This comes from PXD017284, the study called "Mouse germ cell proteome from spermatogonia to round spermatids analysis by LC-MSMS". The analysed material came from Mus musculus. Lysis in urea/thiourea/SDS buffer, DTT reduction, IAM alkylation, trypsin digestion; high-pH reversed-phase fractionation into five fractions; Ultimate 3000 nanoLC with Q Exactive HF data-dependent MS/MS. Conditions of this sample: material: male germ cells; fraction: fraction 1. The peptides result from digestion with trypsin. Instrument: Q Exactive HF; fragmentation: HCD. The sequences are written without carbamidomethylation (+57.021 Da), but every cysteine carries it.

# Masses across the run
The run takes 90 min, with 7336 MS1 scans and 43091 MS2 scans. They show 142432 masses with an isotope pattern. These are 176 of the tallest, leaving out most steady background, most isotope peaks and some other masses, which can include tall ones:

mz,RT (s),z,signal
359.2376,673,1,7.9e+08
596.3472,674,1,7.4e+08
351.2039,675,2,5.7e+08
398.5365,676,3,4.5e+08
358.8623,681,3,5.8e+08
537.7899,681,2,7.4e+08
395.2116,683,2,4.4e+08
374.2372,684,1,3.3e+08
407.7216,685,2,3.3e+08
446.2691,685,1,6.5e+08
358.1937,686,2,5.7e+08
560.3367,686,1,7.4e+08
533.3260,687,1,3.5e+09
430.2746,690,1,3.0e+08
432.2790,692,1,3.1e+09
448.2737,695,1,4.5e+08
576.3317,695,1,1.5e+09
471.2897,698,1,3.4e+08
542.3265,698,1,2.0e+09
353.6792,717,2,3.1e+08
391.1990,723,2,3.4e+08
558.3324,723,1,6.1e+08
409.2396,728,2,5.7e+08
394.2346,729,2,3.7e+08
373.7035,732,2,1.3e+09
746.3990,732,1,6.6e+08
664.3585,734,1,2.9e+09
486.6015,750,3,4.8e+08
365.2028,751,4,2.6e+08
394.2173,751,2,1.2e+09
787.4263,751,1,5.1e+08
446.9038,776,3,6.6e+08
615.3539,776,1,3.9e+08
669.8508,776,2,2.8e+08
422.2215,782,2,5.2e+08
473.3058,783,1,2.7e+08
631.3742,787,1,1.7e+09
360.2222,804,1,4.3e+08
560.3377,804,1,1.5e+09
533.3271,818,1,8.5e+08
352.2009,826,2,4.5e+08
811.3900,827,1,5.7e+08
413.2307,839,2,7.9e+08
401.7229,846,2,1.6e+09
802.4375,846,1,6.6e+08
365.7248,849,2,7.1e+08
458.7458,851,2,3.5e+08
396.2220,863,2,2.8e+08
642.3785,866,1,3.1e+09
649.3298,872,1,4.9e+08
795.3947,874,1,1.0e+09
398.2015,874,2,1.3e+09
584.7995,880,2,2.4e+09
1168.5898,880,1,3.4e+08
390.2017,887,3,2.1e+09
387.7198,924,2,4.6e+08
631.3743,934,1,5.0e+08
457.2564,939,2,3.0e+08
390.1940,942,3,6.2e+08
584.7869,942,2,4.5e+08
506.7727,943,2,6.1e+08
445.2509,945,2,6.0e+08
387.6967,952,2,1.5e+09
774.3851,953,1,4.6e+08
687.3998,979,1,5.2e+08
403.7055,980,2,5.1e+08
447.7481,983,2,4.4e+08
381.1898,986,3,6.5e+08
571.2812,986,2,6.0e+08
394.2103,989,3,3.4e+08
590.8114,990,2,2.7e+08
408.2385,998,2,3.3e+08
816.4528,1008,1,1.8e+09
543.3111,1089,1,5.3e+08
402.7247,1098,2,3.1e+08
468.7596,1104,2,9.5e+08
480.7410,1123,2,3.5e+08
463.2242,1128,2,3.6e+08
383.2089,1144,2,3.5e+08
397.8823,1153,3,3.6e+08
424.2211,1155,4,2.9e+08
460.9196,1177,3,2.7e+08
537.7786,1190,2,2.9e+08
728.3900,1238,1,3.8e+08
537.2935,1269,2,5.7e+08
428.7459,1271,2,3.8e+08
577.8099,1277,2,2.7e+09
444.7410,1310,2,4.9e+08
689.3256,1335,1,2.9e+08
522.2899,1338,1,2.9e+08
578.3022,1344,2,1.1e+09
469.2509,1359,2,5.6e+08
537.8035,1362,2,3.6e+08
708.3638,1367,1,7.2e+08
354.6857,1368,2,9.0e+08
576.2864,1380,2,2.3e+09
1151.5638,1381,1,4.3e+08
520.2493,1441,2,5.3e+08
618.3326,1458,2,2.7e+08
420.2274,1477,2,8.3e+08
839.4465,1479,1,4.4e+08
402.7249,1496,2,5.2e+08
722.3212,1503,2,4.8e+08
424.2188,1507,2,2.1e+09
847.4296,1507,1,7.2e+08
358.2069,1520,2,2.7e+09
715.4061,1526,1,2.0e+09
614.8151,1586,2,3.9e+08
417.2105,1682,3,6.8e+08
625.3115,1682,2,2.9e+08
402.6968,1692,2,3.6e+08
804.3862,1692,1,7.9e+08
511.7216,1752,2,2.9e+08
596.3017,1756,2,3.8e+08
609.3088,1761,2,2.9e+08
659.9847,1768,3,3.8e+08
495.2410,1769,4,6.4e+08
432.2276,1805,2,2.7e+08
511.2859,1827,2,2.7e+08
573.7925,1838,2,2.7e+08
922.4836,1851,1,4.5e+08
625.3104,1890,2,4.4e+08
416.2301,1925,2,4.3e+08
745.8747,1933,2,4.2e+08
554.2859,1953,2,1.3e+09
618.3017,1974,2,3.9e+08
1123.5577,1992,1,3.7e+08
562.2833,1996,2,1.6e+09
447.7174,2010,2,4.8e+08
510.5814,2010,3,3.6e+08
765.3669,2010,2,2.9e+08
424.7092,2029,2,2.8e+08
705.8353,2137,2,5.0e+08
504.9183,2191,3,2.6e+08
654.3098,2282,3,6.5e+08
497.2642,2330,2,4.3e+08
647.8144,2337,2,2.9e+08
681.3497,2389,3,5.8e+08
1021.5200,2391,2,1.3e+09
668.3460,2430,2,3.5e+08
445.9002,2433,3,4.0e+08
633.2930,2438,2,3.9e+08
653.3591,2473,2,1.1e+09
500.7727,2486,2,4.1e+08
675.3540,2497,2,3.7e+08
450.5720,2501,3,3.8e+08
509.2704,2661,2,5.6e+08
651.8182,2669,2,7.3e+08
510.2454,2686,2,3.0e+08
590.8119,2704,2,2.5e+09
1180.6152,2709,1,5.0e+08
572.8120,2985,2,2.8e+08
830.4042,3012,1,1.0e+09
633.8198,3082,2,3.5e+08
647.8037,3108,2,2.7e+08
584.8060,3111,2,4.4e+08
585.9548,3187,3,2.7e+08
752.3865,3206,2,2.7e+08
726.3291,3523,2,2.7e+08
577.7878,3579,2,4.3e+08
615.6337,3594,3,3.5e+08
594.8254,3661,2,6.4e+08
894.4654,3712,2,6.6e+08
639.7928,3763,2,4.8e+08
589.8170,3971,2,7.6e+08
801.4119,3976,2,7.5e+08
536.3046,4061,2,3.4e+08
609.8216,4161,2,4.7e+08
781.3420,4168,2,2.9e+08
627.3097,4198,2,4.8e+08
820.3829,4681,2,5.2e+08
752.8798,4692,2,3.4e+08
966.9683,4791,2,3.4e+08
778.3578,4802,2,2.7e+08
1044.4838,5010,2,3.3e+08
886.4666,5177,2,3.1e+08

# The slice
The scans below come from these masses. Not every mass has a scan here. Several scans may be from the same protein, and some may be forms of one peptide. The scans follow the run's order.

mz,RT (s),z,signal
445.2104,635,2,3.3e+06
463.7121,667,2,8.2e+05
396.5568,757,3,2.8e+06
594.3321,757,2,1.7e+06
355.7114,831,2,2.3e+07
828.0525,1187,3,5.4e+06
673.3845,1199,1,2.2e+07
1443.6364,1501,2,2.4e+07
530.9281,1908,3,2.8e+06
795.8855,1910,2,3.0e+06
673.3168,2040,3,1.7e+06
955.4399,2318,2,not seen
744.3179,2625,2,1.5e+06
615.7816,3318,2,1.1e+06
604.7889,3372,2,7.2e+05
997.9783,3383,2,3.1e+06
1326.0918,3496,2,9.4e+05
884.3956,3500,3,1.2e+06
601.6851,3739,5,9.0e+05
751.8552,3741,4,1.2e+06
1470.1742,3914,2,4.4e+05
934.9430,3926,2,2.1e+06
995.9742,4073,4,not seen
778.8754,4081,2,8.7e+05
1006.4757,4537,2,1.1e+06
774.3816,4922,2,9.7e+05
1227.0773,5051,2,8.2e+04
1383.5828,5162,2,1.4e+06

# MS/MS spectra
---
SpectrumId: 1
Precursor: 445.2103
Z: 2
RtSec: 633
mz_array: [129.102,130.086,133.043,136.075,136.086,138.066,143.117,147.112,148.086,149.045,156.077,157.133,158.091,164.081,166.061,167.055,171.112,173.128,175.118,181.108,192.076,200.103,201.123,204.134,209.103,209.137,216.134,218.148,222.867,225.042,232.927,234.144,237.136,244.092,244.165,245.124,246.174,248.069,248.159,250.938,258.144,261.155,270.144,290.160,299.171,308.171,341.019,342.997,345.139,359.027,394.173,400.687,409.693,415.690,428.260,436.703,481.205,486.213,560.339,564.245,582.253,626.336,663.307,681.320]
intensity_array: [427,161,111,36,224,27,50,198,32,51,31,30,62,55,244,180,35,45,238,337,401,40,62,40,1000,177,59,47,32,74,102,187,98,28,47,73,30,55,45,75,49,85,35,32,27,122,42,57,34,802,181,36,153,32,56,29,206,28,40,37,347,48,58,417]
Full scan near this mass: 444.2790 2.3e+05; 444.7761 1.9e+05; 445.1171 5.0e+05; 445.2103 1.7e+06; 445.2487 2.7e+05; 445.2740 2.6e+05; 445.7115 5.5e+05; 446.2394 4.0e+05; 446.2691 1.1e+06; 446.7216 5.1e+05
Proposed peptide: AHVTSCSK
Confidence: 99%
Protein: E3 ubiquitin-protein ligase RNF114 (Rnf114, Q9ET26)
Labelled peaks:
* 209.103 = b2
* 129.102 = y1-H2O
* 681.320 = y6
* 582.253 = y5
* 181.108 = a2
* 481.205 = y4
* 147.112 = y1
* 234.144 = y2
* 394.173 = y3
* 209.137 = int HV-CO
* 130.086 = y1-NH3
* 409.693 = y7++
* 308.171 = b3
* 133.043 = imm. C(cam)
* 237.136 = int HV
* 201.123 = int VT
* 216.134 = y2-H2O
* 663.307 = y6-H2O
* 248.069 = int SC
* 173.128 = int VT-CO
* 564.245 = y5-H2O
* 400.687 = y7-H2O++
* 290.160 = b3-H2O

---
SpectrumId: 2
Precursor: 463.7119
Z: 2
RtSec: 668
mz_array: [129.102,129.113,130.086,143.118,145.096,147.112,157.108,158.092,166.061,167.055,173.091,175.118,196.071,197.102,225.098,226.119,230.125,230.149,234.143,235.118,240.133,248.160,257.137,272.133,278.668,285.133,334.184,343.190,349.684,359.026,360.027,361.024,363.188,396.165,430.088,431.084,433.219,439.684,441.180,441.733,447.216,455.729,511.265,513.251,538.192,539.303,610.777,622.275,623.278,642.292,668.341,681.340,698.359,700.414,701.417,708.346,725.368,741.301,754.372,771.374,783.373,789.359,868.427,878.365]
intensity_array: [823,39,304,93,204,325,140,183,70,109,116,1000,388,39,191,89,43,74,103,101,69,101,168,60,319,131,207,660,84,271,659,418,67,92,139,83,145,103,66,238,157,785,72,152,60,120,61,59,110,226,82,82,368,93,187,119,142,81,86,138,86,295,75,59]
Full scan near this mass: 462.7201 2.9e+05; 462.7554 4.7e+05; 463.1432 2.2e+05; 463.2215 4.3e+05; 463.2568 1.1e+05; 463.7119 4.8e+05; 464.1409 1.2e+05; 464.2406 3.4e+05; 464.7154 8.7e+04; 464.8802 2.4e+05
Proposed peptide: HFEHSNR
Confidence: 99%
Protein: BMI1-like protein (Gm9785, Q8K3S6)
Labelled peaks:
* 175.118 = y1
* 789.359 = y6
* 642.292 = y5
* 158.092 = y1-NH3
* 257.137 = a2
* 513.251 = y4
* 157.108 = y1-H2O
* 285.133 = b2
* 396.165 = b3-H2O
* 272.133 = y2-NH3
* 129.113 = imm. R

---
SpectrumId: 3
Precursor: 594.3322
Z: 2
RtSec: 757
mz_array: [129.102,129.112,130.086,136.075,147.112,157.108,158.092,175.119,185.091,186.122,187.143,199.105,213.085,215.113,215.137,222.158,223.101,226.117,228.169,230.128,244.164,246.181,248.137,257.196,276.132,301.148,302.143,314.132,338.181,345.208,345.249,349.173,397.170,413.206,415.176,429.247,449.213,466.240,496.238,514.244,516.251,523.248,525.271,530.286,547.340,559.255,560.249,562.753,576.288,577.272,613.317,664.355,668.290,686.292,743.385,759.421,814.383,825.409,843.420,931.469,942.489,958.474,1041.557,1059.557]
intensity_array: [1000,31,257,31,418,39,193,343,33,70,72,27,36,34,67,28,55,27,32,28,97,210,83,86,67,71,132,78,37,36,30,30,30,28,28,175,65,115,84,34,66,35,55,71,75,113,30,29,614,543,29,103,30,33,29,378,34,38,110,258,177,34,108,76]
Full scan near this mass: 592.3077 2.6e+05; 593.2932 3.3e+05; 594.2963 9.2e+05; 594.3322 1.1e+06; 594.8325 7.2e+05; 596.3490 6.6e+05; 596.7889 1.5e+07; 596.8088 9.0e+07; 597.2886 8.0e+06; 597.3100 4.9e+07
Proposed peptide: KKGDPDTTVVK
Confidence: 99%
Protein: DNA topoisomerase 2-beta (Top2b, Q64511)
Labelled peaks:
* 129.102 = y1-H2O
* 147.112 = y1
* 759.421 = y7
* 931.469 = y9
* 130.086 = y1-NH3
* 246.181 = y2
* 942.489 = b9
* 429.247 = b4
* 466.240 = y9++
* 843.420 = b8
* 1041.557 = b10
* 257.196 = b2
* 314.132 = int PDT
* 1059.557 = y10
* 547.340 = y5
* 301.148 = int KGD
* 530.286 = y10++
* 825.409 = b8-H2O
* 228.169 = y2-H2O
* 345.249 = y3
* 613.317 = int PDTTVV
* 413.206 = b8-H2O++

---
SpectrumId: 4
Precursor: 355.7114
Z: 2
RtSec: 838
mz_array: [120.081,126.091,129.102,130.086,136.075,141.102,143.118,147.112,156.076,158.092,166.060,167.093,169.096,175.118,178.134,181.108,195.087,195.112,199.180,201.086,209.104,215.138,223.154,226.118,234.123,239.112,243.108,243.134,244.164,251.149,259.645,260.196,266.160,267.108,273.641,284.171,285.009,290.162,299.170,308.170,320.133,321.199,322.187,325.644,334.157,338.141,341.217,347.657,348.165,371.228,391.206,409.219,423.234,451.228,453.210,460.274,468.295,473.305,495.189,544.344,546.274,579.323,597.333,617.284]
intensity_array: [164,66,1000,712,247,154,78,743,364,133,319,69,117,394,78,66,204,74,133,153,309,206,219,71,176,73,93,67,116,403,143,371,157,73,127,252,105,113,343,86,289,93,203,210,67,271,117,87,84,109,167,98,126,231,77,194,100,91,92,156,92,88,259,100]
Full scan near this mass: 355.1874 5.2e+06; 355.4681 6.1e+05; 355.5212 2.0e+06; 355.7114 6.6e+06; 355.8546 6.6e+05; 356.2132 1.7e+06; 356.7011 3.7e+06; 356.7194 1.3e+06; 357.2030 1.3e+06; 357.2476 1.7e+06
Proposed peptide: unidentified

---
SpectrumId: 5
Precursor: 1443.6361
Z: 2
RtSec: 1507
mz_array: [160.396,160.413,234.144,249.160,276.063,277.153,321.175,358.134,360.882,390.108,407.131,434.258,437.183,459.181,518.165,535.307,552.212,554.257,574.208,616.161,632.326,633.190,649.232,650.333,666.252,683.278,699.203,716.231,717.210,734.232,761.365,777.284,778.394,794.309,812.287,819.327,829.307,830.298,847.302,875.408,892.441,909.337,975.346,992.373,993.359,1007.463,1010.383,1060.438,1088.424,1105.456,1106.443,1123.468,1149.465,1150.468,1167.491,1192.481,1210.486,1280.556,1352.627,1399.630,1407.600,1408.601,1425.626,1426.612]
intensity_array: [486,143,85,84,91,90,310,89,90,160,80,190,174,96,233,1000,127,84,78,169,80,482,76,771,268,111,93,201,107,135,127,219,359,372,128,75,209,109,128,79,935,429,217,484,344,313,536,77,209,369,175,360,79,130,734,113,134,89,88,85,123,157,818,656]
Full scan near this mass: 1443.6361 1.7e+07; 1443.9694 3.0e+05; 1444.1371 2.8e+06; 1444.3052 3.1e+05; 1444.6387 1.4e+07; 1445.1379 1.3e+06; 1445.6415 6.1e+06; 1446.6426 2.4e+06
Proposed peptide: NASSSSDNWSHSQSSETIVSDGSTLSSK as its M+1 isotope
Confidence: 60%
Close rivals: something unlisted (prob. 40%)
Protein: NHS-like protein 3 (Nhsl3, A2A7S8), if the peptide is right
Labelled peaks:
* 535.307 = y5
* 1123.468 = b22-H2O++
* 321.175 = y3
* 434.258 = y4
* 234.144 = y2

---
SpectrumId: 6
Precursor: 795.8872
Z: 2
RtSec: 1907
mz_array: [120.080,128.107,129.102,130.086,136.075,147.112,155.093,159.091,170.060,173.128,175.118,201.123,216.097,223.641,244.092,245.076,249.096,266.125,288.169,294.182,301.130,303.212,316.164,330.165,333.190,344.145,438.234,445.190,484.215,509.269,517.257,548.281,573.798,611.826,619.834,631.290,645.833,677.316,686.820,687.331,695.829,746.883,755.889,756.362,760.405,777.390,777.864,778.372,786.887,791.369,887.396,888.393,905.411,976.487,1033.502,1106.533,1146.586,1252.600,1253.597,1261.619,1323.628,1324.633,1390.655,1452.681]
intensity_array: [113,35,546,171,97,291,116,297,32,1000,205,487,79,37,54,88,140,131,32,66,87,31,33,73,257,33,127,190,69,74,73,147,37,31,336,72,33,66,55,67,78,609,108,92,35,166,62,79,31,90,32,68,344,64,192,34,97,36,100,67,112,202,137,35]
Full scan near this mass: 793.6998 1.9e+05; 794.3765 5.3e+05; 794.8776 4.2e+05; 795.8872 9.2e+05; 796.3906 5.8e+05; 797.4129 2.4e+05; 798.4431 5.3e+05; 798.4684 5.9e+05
Proposed peptide: TVEDLKNNESQWK
Confidence: 99%
Protein: Ubiquitin conjugation factor E4 B (Ube4b, Q9ES00)
Labelled peaks:
* 173.128 = a2
* 129.102 = y1-H2O
* 201.123 = b2
* 905.411 = y7
* 159.091 = imm. W
* 147.112 = y1
* 333.190 = y2
* 1033.502 = y8
* 445.190 = b4
* 130.086 = y1-NH3
* 548.281 = y4
* 1390.655 = y11
* 1146.586 = y9
* 791.369 = y6
* 245.076 = int ED
* 216.097 = int SQ
* 695.829 = y11++
* 330.165 = b3
* 517.257 = y8++
* 888.393 = y7-NH3
* 1261.619 = y10
* 677.316 = y5
* 686.820 = y11-H2O++
* 244.092 = int NE
* 573.798 = y9++
* 344.145 = int VED
* 316.164 = y2-NH3
* 887.396 = y7-H2O
* 786.887 = precursor-H2O++

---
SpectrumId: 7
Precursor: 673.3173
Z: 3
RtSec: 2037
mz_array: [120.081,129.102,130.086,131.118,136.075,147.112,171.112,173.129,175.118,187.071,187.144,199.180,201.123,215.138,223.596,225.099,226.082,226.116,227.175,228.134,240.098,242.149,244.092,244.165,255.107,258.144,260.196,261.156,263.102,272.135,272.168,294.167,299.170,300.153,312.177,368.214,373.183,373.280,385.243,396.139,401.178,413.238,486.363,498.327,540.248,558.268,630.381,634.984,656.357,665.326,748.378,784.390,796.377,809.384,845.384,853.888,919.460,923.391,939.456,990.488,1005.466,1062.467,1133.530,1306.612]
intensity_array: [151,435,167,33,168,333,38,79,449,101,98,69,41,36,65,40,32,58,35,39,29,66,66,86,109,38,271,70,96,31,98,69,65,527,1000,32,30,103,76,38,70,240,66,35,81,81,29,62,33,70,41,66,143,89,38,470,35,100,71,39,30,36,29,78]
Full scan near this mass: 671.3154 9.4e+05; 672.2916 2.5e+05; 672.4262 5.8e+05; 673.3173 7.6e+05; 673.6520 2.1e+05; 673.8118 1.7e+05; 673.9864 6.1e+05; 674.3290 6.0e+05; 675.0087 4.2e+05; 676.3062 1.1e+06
Proposed peptide: DREPYFDRPSNITDHR
Confidence: 90%
Protein: YLP motif-containing protein 1 (Ylpm1, Q9R0I7)
Labelled peaks:
* 312.177 = y2
* 853.888 = b14++
* 175.118 = y1
* 136.075 = imm. Y
* 120.081 = imm. F
* 796.377 = b13++
* 255.107 = b2-NH3
* 923.391 = b7
* 187.144 = int IT-CO
* 263.102 = int FD
* 809.384 = y13++
* 540.248 = b8++
* 939.456 = y8
* 401.178 = b3
* 294.167 = y2-H2O
* 228.134 = int NI
* 845.384 = b14-NH3++
* 215.138 = int IT
* 1062.467 = b8-NH3
* 272.135 = b2
* 373.183 = a3

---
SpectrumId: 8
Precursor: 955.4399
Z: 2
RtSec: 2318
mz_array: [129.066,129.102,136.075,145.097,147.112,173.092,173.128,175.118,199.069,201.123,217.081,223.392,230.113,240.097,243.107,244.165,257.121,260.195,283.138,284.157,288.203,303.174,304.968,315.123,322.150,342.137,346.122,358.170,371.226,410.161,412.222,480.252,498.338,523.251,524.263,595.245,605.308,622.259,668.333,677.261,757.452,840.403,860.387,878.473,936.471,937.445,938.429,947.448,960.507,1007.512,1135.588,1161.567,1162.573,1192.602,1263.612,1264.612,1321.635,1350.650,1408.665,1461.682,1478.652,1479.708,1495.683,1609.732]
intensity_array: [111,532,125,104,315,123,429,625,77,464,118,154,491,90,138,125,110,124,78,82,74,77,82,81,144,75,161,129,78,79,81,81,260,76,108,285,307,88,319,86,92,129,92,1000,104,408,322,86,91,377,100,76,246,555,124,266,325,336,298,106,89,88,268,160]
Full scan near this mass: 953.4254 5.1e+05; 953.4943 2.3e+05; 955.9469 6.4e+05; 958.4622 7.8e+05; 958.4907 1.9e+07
Proposed peptide: TAQNSSEGQEPISTTGFR
Confidence: 99%
Protein: T-cell activation inhibitor, mitochondrial (TCAIM, Q66JZ4)
Labelled peaks:
* 878.473 = y8
* 175.118 = y1
* 1192.602 = y11
* 1007.512 = y9
* 1321.635 = y12
* 668.333 = y6
* 1408.665 = y13
* 1495.683 = y14
* 1609.732 = y15
* 173.092 = b2
* 145.097 = a2
* 860.387 = y16-H2O++
* 1478.652 = y14-NH3
* 480.252 = y4
* 283.138 = b3-H2O

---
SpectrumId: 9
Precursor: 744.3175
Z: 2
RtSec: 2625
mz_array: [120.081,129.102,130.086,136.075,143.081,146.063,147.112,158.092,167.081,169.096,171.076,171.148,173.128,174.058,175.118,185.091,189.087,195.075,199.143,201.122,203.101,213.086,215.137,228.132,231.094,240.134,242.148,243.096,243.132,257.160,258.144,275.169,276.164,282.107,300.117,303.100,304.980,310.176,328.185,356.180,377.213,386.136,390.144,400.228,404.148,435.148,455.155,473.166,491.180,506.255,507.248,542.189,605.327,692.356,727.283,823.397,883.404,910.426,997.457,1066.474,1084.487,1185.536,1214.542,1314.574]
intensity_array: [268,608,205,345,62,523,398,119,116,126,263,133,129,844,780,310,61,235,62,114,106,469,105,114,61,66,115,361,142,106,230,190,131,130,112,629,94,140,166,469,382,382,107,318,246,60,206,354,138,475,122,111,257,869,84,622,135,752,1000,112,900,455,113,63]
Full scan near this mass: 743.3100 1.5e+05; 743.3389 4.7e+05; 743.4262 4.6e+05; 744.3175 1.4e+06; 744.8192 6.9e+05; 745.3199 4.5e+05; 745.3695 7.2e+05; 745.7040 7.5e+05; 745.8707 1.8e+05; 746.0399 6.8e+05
Proposed peptide: [Acetyl]-METSSSMSVETTR
Confidence: 99%
Protein: Fidgetin-like protein 1 (Fignl1, Q8BPY9)
Labelled peaks:
* 997.457 = y9
* 1084.487 = y10
* 692.356 = y6
* 174.058 = b1
* 175.118 = y1
* 910.426 = y8
* 303.100 = b2
* 823.397 = y7
* 146.063 = a1
* 506.255 = y4
* 1185.536 = y11
* 386.136 = b3-H2O
* 377.213 = y3
* 473.166 = b4-H2O
* 185.091 = int TT-H2O
* 171.076 = int TS-H2O
* 605.327 = y5
* 404.148 = b3
* 491.180 = b4
* 276.164 = y2
* 158.092 = y1-NH3
* 1066.474 = y10-H2O
* 203.101 = int TT
* 1314.574 = y12
* 189.087 = int TS

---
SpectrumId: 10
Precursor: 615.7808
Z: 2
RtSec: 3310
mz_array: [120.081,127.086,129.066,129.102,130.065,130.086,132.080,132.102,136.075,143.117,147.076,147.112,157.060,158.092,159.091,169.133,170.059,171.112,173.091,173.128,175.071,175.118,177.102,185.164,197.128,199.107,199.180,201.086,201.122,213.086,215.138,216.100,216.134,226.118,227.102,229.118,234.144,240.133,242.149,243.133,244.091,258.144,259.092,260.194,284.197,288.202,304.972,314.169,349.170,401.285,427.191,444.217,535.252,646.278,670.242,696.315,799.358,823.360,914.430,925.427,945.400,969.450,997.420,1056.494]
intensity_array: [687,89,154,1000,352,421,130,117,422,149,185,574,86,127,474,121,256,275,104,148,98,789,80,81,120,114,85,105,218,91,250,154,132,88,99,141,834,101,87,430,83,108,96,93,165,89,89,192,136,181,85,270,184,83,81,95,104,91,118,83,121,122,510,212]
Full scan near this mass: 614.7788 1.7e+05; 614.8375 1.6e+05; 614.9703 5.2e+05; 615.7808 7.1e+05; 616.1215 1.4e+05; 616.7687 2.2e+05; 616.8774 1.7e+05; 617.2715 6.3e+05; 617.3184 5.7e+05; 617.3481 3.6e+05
Proposed peptide: SSSGLLEWDSK + a sodium ion in place of a proton (+21.982 Da) (site open)
Confidence: 90%
Protein: Heterogeneous nuclear ribonucleoprotein L (Hnrnpl, Q8R081)
Labelled peaks:
* 129.102 = y1-H2O
* 234.144 = y2
* 147.112 = y1
* 997.420 = b9
* 159.091 = imm. W
* 130.086 = y1-NH3
* 1056.494 = y9
* 147.076 = a2
* 535.252 = y4
* 284.197 = int GLL
* 349.170 = y3
* 216.134 = y2-H2O
* 258.144 = int SGL
* 799.358 = y6
* 240.133 = int SGL-H2O
* 175.071 = b2
* 696.315 = b7
* 157.060 = b2-H2O
* 244.091 = b3-H2O

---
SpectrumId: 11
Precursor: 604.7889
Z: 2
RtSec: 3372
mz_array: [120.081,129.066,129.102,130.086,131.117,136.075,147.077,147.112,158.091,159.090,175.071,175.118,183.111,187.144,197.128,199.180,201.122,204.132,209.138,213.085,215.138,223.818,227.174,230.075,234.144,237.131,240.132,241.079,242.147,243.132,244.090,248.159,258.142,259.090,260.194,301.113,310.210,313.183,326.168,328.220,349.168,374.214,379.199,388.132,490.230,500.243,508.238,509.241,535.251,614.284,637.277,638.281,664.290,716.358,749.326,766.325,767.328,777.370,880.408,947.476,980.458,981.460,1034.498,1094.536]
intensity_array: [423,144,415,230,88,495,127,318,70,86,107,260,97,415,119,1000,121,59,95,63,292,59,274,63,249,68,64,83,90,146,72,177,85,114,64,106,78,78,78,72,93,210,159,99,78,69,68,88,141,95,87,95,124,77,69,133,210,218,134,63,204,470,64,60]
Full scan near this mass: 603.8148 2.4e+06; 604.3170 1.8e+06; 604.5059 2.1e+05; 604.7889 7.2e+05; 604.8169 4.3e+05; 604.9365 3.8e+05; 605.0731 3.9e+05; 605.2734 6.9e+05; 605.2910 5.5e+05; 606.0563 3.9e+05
Compared with scan 10, this peptide measures about 21.98 Da lighter. The peaks in common include that scan's b2, y1, y2, y3 and y4. Shifted by that mass: scan 10's y6 to 777.370, y9 to 1034.498.
Proposed peptide: SSSGLLEWDSK
Confidence: 99%
Protein: Heterogeneous nuclear ribonucleoprotein L (Hnrnpl, Q8R081)
Labelled peaks:
* 129.102 = y1-H2O
* 147.112 = y1
* 234.144 = y2
* 130.086 = y1-NH3
* 777.370 = y6
* 535.251 = y4
* 147.077 = a2
* 664.290 = y5
* 175.071 = b2
* 301.113 = b4-H2O
* 349.168 = y3
* 509.241 = y9-NH3++
* 159.090 = imm. W
* 258.142 = int SGL
* 244.090 = b3-H2O
* 1034.498 = y9
* 240.132 = int SGL-H2O
* 947.476 = y8
Further peaks fit a co-eluting peptide: LITLEEEMTK (2+), giving b2 227.174, y2 248.159, b3 328.220, y3 379.199, y4 508.238, y6 766.325, y8 980.458

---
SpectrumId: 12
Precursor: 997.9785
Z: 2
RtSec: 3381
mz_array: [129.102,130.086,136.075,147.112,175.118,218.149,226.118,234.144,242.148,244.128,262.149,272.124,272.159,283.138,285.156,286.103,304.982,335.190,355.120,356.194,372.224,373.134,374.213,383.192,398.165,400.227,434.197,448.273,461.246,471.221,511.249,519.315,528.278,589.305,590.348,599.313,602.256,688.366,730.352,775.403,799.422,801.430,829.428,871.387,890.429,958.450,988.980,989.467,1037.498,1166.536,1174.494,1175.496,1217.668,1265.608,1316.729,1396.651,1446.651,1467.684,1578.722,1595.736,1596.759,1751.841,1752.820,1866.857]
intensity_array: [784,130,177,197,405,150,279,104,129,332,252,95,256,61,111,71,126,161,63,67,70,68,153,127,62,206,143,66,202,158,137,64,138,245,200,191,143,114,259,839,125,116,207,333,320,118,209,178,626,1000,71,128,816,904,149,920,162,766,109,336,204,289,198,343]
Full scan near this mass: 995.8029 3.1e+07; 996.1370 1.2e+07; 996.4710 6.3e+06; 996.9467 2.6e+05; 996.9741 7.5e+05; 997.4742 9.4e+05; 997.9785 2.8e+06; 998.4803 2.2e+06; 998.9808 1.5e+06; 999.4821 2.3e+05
Proposed peptide: KN[Deamidated]GVQAMVEFDSVQSAQR
Confidence: 95%
Protein: Heterogeneous nuclear ribonucleoprotein L (Hnrnpl, Q8R081)
Labelled peaks:
* 1166.536 = y10
* 1396.651 = y12
* 1265.608 = y11
* 775.403 = y7
* 1467.684 = y13
* 1037.498 = y9
* 175.118 = y1
* 1866.857 = y17
* 1595.736 = y14
* 244.128 = b2
* 890.429 = y8
* 1751.841 = y16
* 226.118 = b2-H2O
* 730.352 = b7
* 589.305 = y5
* 988.980 = precursor-H2O++
* 829.428 = b8
* 461.246 = y4
* 599.313 = b6
* 989.467 = precursor-NH3++
* 471.221 = b9-NH3++
* 374.213 = y3
* 528.278 = b5
* 511.249 = b5-NH3
* 383.192 = b4-NH3
* 801.430 = a8
* 688.366 = y6
* 285.156 = int GVQ
* 1578.722 = y14-NH3
* 272.124 = int N[Deamidated]GV
* 356.194 = int GVQA
* 283.138 = b3-H2O

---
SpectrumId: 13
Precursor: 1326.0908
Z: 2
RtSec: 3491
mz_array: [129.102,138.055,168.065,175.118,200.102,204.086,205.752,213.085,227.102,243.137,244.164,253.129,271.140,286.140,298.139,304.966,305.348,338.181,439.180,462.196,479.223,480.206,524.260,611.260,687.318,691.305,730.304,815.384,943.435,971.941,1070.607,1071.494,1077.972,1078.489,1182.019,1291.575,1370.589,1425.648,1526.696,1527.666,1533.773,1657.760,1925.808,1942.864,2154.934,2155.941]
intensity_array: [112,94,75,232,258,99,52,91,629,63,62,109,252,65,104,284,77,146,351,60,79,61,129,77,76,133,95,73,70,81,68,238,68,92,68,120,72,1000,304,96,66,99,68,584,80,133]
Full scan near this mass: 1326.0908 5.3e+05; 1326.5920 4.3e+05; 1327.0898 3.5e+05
Proposed peptide: QAAPEPDPSTMTPQEQQQYWYR
Confidence: 99%
Protein: YLP motif-containing protein 1 (Ylpm1, Q9R0I7)
Labelled peaks:
* 1425.648 = y10
* 227.102 = int PE
* 1942.864 = y15
* 439.180 = int PEPD
* 1526.696 = y11
* 200.102 = b2
* 271.140 = b3
* 1071.494 = y7
* 175.118 = y1
* 338.181 = y2
* 2155.941 = y17 13C
* 691.305 = b7-H2O
* 524.260 = y3
* 253.129 = b3-H2O
* 298.139 = int APE
* 1657.760 = y12
* 213.085 = int PD
* 971.941 = y15++
* 2154.934 = y17
* 479.223 = b5-H2O
* 687.318 = y4
* 815.384 = y5
* 943.435 = y6
* 1077.972 = y17++
* 1182.019 = y19-H2O++
* 286.140 = int PST
* 480.206 = b5-NH3

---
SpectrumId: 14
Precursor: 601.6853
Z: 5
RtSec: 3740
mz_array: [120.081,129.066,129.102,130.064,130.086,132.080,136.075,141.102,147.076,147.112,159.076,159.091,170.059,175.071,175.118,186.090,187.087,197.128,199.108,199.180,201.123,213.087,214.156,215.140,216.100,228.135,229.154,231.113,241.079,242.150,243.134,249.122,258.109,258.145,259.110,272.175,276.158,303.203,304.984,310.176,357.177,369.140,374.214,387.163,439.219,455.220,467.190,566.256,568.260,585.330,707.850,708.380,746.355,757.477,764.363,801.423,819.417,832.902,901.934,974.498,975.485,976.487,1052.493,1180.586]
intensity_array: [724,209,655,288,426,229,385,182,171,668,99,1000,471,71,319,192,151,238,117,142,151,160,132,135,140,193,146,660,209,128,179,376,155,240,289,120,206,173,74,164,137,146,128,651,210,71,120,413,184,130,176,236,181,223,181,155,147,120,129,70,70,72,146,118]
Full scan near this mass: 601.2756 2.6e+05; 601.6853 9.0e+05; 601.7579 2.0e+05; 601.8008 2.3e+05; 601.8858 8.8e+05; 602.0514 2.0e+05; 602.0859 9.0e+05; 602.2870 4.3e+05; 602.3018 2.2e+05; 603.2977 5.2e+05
Proposed peptide: EFQLWEEQLHSYPHKDQLQEYEK
Confidence: 90%
Protein: YLP motif-containing protein 1 (Ylpm1, Q9R0I7)
Labelled peaks:
* 159.091 = imm. W
* 120.081 = imm. F
* 147.112 = y1
* 129.102 = y1-H2O
* 387.163 = b3-H2O
* 130.086 = y1-NH3
* 136.075 = imm. Y
* 249.122 = a2
* 259.110 = b2-H2O
* 258.145 = y2-H2O
* 439.219 = y3
* 276.158 = y2
* 568.260 = y4
* 707.850 = y11++
* 1052.493 = y8
* 357.177 = int DQL
* 832.902 = y13++
* 1180.586 = y9

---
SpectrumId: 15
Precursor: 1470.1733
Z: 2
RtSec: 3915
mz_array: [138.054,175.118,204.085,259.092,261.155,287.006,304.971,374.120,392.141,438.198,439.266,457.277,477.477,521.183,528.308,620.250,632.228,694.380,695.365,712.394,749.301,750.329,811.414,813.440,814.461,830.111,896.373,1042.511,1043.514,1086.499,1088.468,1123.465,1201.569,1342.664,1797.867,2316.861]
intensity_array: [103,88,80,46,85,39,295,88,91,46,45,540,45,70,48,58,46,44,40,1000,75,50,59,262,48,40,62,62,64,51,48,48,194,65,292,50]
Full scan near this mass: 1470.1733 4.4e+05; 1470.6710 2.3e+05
Proposed peptide: VEFDEEFSGTPAEGTGEETLTPSAPVNK as its M+1 isotope
Confidence: 90%
Protein: DNA topoisomerase 2-beta (Top2b, Q64511)
Labelled peaks:
* 712.394 = y7
* 457.277 = y4
* 1797.867 = y18
* 813.440 = y8
* 392.141 = int EFD
* 374.120 = int DEE
* 261.155 = y2
* 749.301 = b6
* 521.183 = int EFDE
* 1342.664 = y13
* 896.373 = b7
* 620.250 = b5
* 1086.499 = y22-H2O++
* 1123.465 = b10-H2O
* 528.308 = y5
* 259.092 = int EE
* 439.266 = y4-H2O
* 694.380 = y7-H2O
* 695.365 = y7-NH3

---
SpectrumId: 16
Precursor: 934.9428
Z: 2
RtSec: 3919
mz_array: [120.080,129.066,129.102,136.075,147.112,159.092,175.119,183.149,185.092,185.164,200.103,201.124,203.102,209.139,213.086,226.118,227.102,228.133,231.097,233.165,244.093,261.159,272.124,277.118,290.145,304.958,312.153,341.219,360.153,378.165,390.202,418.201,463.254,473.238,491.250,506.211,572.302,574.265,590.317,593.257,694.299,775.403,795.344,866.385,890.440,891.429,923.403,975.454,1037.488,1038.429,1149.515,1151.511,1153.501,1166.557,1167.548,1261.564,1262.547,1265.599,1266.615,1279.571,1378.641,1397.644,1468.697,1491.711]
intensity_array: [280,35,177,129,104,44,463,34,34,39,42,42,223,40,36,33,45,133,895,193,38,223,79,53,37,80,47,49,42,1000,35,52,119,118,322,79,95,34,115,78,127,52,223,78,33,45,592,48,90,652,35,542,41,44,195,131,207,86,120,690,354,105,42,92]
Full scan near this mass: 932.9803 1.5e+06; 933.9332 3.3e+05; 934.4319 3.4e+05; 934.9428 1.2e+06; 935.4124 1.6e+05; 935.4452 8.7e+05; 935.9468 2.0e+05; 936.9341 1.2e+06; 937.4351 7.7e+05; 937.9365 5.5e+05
Proposed peptide: TEFLVQLDGATTSSEDR
Confidence: 99%
Protein: Fidgetin-like protein 1 (Fignl1, Q8BPY9)
Labelled peaks:
* 378.165 = b3
* 231.097 = b2
* 1279.571 = y12
* 1038.429 = y10
* 923.403 = y9
* 1151.511 = y11
* 175.119 = y1
* 1378.641 = y13
* 491.250 = b4
* 120.080 = imm. F
* 795.344 = y7
* 261.159 = int FL
* 203.102 = a2
* 1262.547 = y12-NH3
* 233.165 = int FL-CO
* 228.133 = int VQ
* 1261.564 = y12-H2O
* 694.299 = y6
* 463.254 = a4
* 473.238 = b4-H2O
* 590.317 = b5
* 572.302 = b5-H2O
* 1491.711 = y14
* 866.385 = y8
* 593.257 = y5
* 277.118 = int EF
* 341.219 = int LVQ
* 360.153 = b3-H2O
* 244.093 = int DGA
* 290.145 = y2
* 213.086 = b2-H2O
* 129.066 = int GA
* 390.202 = int EFL

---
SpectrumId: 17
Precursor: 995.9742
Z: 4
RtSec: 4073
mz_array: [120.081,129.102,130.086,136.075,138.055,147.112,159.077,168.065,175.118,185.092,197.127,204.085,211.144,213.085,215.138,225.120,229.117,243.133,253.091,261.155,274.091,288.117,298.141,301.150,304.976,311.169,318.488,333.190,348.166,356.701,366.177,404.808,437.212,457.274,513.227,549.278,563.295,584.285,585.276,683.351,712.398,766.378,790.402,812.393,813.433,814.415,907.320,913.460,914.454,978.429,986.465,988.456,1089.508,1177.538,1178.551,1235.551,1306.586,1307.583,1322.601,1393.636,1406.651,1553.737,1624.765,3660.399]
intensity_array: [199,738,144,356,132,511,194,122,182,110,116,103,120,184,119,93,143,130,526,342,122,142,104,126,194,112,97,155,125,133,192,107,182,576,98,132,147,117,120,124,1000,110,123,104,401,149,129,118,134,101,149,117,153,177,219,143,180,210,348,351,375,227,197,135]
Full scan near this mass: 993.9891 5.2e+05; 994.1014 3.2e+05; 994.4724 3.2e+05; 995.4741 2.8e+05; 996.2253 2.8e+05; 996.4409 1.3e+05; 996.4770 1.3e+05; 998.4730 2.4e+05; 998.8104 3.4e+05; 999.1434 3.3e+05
Proposed peptide: KGDPDTTVVKVEFDEEFSGTPAEGTGEETLTPSAPVNK as its M+2 isotope
Confidence: 60%
Close rivals: something unlisted (prob. 40%)
Protein: DNA topoisomerase 2-beta (Top2b, Q64511), if the peptide is right
Labelled peaks:
* 712.398 = y7
* 129.102 = y1-H2O
* 457.274 = y4
* 147.112 = y1
* 813.433 = y8
* 261.155 = y2
* 120.081 = imm. F
* 130.086 = y1-NH3
* 288.117 = int EGT
* 356.701 = y7++
* 301.150 = b3
* 913.460 = b9
* 311.169 = int PVN
* 766.378 = b14++
* 298.141 = int PAE
* 513.227 = b5

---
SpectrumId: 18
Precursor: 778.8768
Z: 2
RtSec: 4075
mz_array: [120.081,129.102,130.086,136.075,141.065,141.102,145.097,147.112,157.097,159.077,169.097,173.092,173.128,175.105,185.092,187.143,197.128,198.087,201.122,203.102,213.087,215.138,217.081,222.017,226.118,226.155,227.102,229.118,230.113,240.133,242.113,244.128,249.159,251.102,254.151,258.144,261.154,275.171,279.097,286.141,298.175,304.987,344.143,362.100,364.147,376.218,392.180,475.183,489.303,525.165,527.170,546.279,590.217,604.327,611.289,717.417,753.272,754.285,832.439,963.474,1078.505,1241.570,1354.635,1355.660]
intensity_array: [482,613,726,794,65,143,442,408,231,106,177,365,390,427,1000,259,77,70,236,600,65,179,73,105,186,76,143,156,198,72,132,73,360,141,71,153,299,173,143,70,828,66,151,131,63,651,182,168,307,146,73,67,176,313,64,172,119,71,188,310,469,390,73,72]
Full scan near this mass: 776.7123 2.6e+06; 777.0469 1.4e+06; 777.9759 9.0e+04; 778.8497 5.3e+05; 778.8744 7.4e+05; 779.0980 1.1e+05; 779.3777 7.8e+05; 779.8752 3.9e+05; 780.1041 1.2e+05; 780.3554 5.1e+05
Proposed peptide: TTLYDMDIDITQK
Confidence: 99%
Protein: WD repeat-containing protein 62 (Wdr62, Q3U3T8)
Labelled peaks:
* 185.092 = b2-H2O
* 298.175 = b3-H2O
* 136.075 = imm. Y
* 130.086 = y1-NH3
* 376.218 = y3
* 129.102 = y1-H2O
* 203.102 = b2
* 1078.505 = y9
* 175.105 = a2
* 147.112 = y1
* 1241.570 = y10
* 604.327 = y5
* 963.474 = y8
* 489.303 = y4
* 187.143 = int TL-CO
* 201.122 = int DI-CO
* 230.113 = int TQ
* 832.439 = y7
* 392.180 = int LYD
* 215.138 = int TL
* 275.171 = y2
* 717.417 = y6
* 475.183 = int DMDI
* 229.118 = int DI
* 258.144 = y2-NH3
* 344.143 = int DID
* 525.165 = int YDMD
* 279.097 = int YD
* 251.102 = int YD-CO
* 362.100 = int DMD
* 197.128 = int TL-H2O

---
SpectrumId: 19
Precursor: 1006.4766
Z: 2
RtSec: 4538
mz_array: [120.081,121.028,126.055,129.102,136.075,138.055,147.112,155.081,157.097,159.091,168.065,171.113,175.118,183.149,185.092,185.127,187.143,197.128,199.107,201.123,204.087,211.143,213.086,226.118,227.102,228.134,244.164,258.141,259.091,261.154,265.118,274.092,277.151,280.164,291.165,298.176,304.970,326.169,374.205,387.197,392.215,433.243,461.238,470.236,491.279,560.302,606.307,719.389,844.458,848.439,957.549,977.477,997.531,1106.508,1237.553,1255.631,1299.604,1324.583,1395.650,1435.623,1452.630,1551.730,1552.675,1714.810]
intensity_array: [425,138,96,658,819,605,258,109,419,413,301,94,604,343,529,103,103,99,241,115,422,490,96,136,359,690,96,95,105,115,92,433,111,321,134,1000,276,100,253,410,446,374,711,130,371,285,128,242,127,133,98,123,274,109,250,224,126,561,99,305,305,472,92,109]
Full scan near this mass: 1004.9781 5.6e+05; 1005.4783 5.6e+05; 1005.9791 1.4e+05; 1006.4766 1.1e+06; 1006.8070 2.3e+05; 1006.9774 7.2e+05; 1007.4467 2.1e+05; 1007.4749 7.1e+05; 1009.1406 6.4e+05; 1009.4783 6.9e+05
Proposed peptide: SPLYVQSMEEELDVTGSK
Confidence: 99%
Protein: Ras-associating and dilute domain-containing protein (Radil, Q69Z89)
Labelled peaks:
* 298.176 = b3
* 136.075 = imm. Y
* 461.238 = b4
* 228.134 = int VQ
* 129.102 = y1-H2O
* 1324.583 = y12
* 185.092 = b2
* 211.143 = int PL
* 1551.730 = y14
* 392.215 = y4
* 157.097 = a2
* 433.243 = a4
* 491.279 = y5
* 183.149 = int PL-CO
* 280.164 = b3-H2O
* 1435.623 = y13-NH3
* 1452.630 = y13
* 560.302 = b5
* 147.112 = y1
* 374.205 = y4-H2O
* 1237.553 = y11
* 719.389 = y7
* 291.165 = y3
* 848.439 = y8
* 606.307 = y6
* 977.477 = y9
* 201.123 = int VT
* 1106.508 = y10
* 1714.810 = y15
* 259.091 = int EE
* 258.141 = int VTG

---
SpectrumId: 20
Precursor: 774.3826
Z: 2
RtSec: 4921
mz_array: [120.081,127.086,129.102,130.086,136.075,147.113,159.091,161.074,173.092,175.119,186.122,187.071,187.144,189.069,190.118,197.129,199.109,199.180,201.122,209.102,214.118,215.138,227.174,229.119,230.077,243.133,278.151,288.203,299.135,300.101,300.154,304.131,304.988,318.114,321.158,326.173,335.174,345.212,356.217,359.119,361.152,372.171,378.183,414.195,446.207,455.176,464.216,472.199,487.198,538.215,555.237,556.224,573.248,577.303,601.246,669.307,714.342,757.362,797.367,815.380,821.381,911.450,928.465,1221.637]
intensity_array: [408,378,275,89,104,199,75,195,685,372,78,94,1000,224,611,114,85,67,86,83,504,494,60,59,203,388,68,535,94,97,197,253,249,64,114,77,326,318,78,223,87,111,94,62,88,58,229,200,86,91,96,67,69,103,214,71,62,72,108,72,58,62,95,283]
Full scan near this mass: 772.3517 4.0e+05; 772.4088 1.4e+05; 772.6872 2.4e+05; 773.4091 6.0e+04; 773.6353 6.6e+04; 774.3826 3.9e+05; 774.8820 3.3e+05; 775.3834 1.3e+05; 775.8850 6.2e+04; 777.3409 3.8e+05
Proposed peptide: unassigned

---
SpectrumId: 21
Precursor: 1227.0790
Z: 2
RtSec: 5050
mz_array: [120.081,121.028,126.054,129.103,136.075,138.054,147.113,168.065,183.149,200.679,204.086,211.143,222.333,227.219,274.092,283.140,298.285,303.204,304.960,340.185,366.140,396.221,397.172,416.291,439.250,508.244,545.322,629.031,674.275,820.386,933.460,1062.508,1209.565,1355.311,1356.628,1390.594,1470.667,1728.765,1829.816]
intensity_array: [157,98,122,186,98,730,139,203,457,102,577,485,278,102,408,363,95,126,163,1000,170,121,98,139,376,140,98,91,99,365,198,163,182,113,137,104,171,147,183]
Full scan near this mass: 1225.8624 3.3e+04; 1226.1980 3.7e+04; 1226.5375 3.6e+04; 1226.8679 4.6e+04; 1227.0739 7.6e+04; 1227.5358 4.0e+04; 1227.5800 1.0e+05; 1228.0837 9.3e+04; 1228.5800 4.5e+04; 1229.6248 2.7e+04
Proposed peptide: NAPLEVTEENFFEICDELGVK
Confidence: 99%
Protein: Heterogeneous nuclear ribonucleoprotein L (Hnrnpl, Q8R081)
Labelled peaks:
* 340.185 = int PLE
* 439.250 = int PLEV
* 820.386 = y7
* 283.140 = b3
* 933.460 = y8
* 129.103 = y1-H2O
* 1829.816 = y15
* 1209.565 = y10
* 1470.667 = y12
* 1062.508 = y9
* 120.081 = imm. F
* 1728.765 = y14
* 508.244 = b5-NH3
* 147.113 = y1
* 416.291 = y4
* 1356.628 = y11
* 303.204 = y3
* 396.221 = b4
* 545.322 = y5

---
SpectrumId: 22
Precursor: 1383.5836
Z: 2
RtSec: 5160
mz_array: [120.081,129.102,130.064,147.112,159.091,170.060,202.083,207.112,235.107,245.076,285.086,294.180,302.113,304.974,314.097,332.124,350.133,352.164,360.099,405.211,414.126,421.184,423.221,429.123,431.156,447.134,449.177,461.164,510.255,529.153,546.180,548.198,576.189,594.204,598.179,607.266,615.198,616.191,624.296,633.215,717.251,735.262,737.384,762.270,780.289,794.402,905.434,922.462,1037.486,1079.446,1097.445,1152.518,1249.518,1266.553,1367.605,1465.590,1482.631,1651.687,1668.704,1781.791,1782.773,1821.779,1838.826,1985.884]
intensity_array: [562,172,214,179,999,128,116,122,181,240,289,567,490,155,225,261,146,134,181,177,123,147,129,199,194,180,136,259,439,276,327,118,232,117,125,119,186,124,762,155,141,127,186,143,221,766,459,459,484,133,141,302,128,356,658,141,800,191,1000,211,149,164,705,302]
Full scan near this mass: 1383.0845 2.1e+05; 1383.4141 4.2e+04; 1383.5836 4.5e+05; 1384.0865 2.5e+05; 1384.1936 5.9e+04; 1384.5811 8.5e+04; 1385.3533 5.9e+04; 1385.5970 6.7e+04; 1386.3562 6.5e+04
Proposed peptide: WDEDSFFGLWDTNDDQGLNSEFK as its M+1 isotope
Confidence: 99%
Protein: YLP motif-containing protein 1 (Ylpm1, Q9R0I7)
Labelled peaks:
* 1668.704 = y14
* 159.091 = imm. W
* 1482.631 = y13
* 794.402 = y7
* 624.296 = y5
* 1838.826 = y16
* 1367.605 = y12
* 294.180 = y2
* 120.081 = imm. F
* 302.113 = b2
* 1037.486 = y9
* 905.434 = y8-NH3
* 922.462 = y8
* 510.255 = y4
* 1266.553 = y11
* 546.180 = b4
* 1985.884 = y17
* 1152.518 = y10
* 332.124 = int DSF-H2O
* 245.076 = int DE
* 780.289 = b6
* 1781.791 = y15
* 431.156 = b3
* 1651.687 = y14-NH3
* 615.198 = b5-H2O
* 737.384 = y6
* 235.107 = int SF
* 447.134 = int DEDS
* 147.112 = y1
* 405.211 = y3-H2O
* 129.102 = y1-H2O
* 1821.779 = y16-NH3
* 633.215 = b5
* 350.133 = int DSF
* 762.270 = b6-H2O
* 1465.590 = y13-NH3
* 1097.445 = b9
* 352.164 = int FFG
* 1079.446 = b9-H2O
* 423.221 = y3
* 1249.518 = y11-NH3
* 207.112 = int SF-CO
* 607.266 = y5-NH3
* 202.083 = int NS

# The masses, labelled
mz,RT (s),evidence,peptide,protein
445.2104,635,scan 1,AHVTSCSK,Rnf114
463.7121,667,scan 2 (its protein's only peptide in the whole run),HFEHSNR,BMI1-like protein (Q8K3S6) (rests on one peptide)
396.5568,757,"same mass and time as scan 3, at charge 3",KKGDPDTTVVK,Top2b
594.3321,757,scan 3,KKGDPDTTVVK,Top2b
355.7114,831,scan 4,no label,-
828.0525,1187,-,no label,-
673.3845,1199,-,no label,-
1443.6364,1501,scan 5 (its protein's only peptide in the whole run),NASSSSDNWSHSQSSETIVSDGSTLSSK as its M+1 isotope (uncertain),"Nhsl3, if the peptide is right (rests on one peptide)"
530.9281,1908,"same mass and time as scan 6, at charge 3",TVEDLKNNESQWK,Ube4b
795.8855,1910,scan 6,TVEDLKNNESQWK,Ube4b
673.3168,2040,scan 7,DREPYFDRPSNITDHR,Ylpm1
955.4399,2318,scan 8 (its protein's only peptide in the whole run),TAQNSSEGQEPISTTGFR,TCAIM (rests on one peptide)
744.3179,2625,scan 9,[Acetyl]-METSSSMSVETTR,Fignl1
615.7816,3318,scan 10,"SSSGLLEWDSK and a sodium ion in place of a proton (+21.982 Da), position not fixed by the fragments",Hnrnpl
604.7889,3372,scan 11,SSSGLLEWDSK,Hnrnpl
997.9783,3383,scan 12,KN[Deamidated]GVQAMVEFDSVQSAQR,Hnrnpl
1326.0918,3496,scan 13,QAAPEPDPSTMTPQEQQQYWYR,Ylpm1
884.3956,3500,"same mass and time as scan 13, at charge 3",QAAPEPDPSTMTPQEQQQYWYR,Ylpm1
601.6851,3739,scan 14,EFQLWEEQLHSYPHKDQLQEYEK,Ylpm1
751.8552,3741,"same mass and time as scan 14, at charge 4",EFQLWEEQLHSYPHKDQLQEYEK,Ylpm1
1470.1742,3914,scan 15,VEFDEEFSGTPAEGTGEETLTPSAPVNK as its M+1 isotope,Top2b
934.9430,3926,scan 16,TEFLVQLDGATTSSEDR,Fignl1
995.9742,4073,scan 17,KGDPDTTVVKVEFDEEFSGTPAEGTGEETLTPSAPVNK as its M+2 isotope (uncertain),"Top2b, if the peptide is right"
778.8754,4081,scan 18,TTLYDMDIDITQK,Wdr62
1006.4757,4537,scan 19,SPLYVQSMEEELDVTGSK,Radil
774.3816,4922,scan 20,no label,-
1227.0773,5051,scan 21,NAPLEVTEENFFEICDELGVK,Hnrnpl
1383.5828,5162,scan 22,WDEDSFFGLWDTNDDQGLNSEFK as its M+1 isotope,Ylpm1

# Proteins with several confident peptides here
- Scans 3 and 15: 2 peptides of DNA topoisomerase 2-beta (Top2b, Q64511). These scans cover residues 1249-1287 of its 1612 residues. Scan 17 may belong here too.
- Scans 7, 13, 14 and 22: 4 peptides of YLP motif-containing protein 1 (Ylpm1, Q9R0I7). These scans cover residues 229-250, 422-444, 816-838 and 933-948 of its 1386 residues.
- Scans 9 and 16: 2 peptides of Fidgetin-like protein 1 (Fignl1, Q8BPY9). These scans cover residues 1-13 and 531-547 of its 683 residues.
- Scans 10, 11, 12 and 21: 3 peptides of Heterogeneous nuclear ribonucleoprotein L (Hnrnpl, Q8R081). These scans cover residues 226-243, 504-524 and 539-549 of its 586 residues.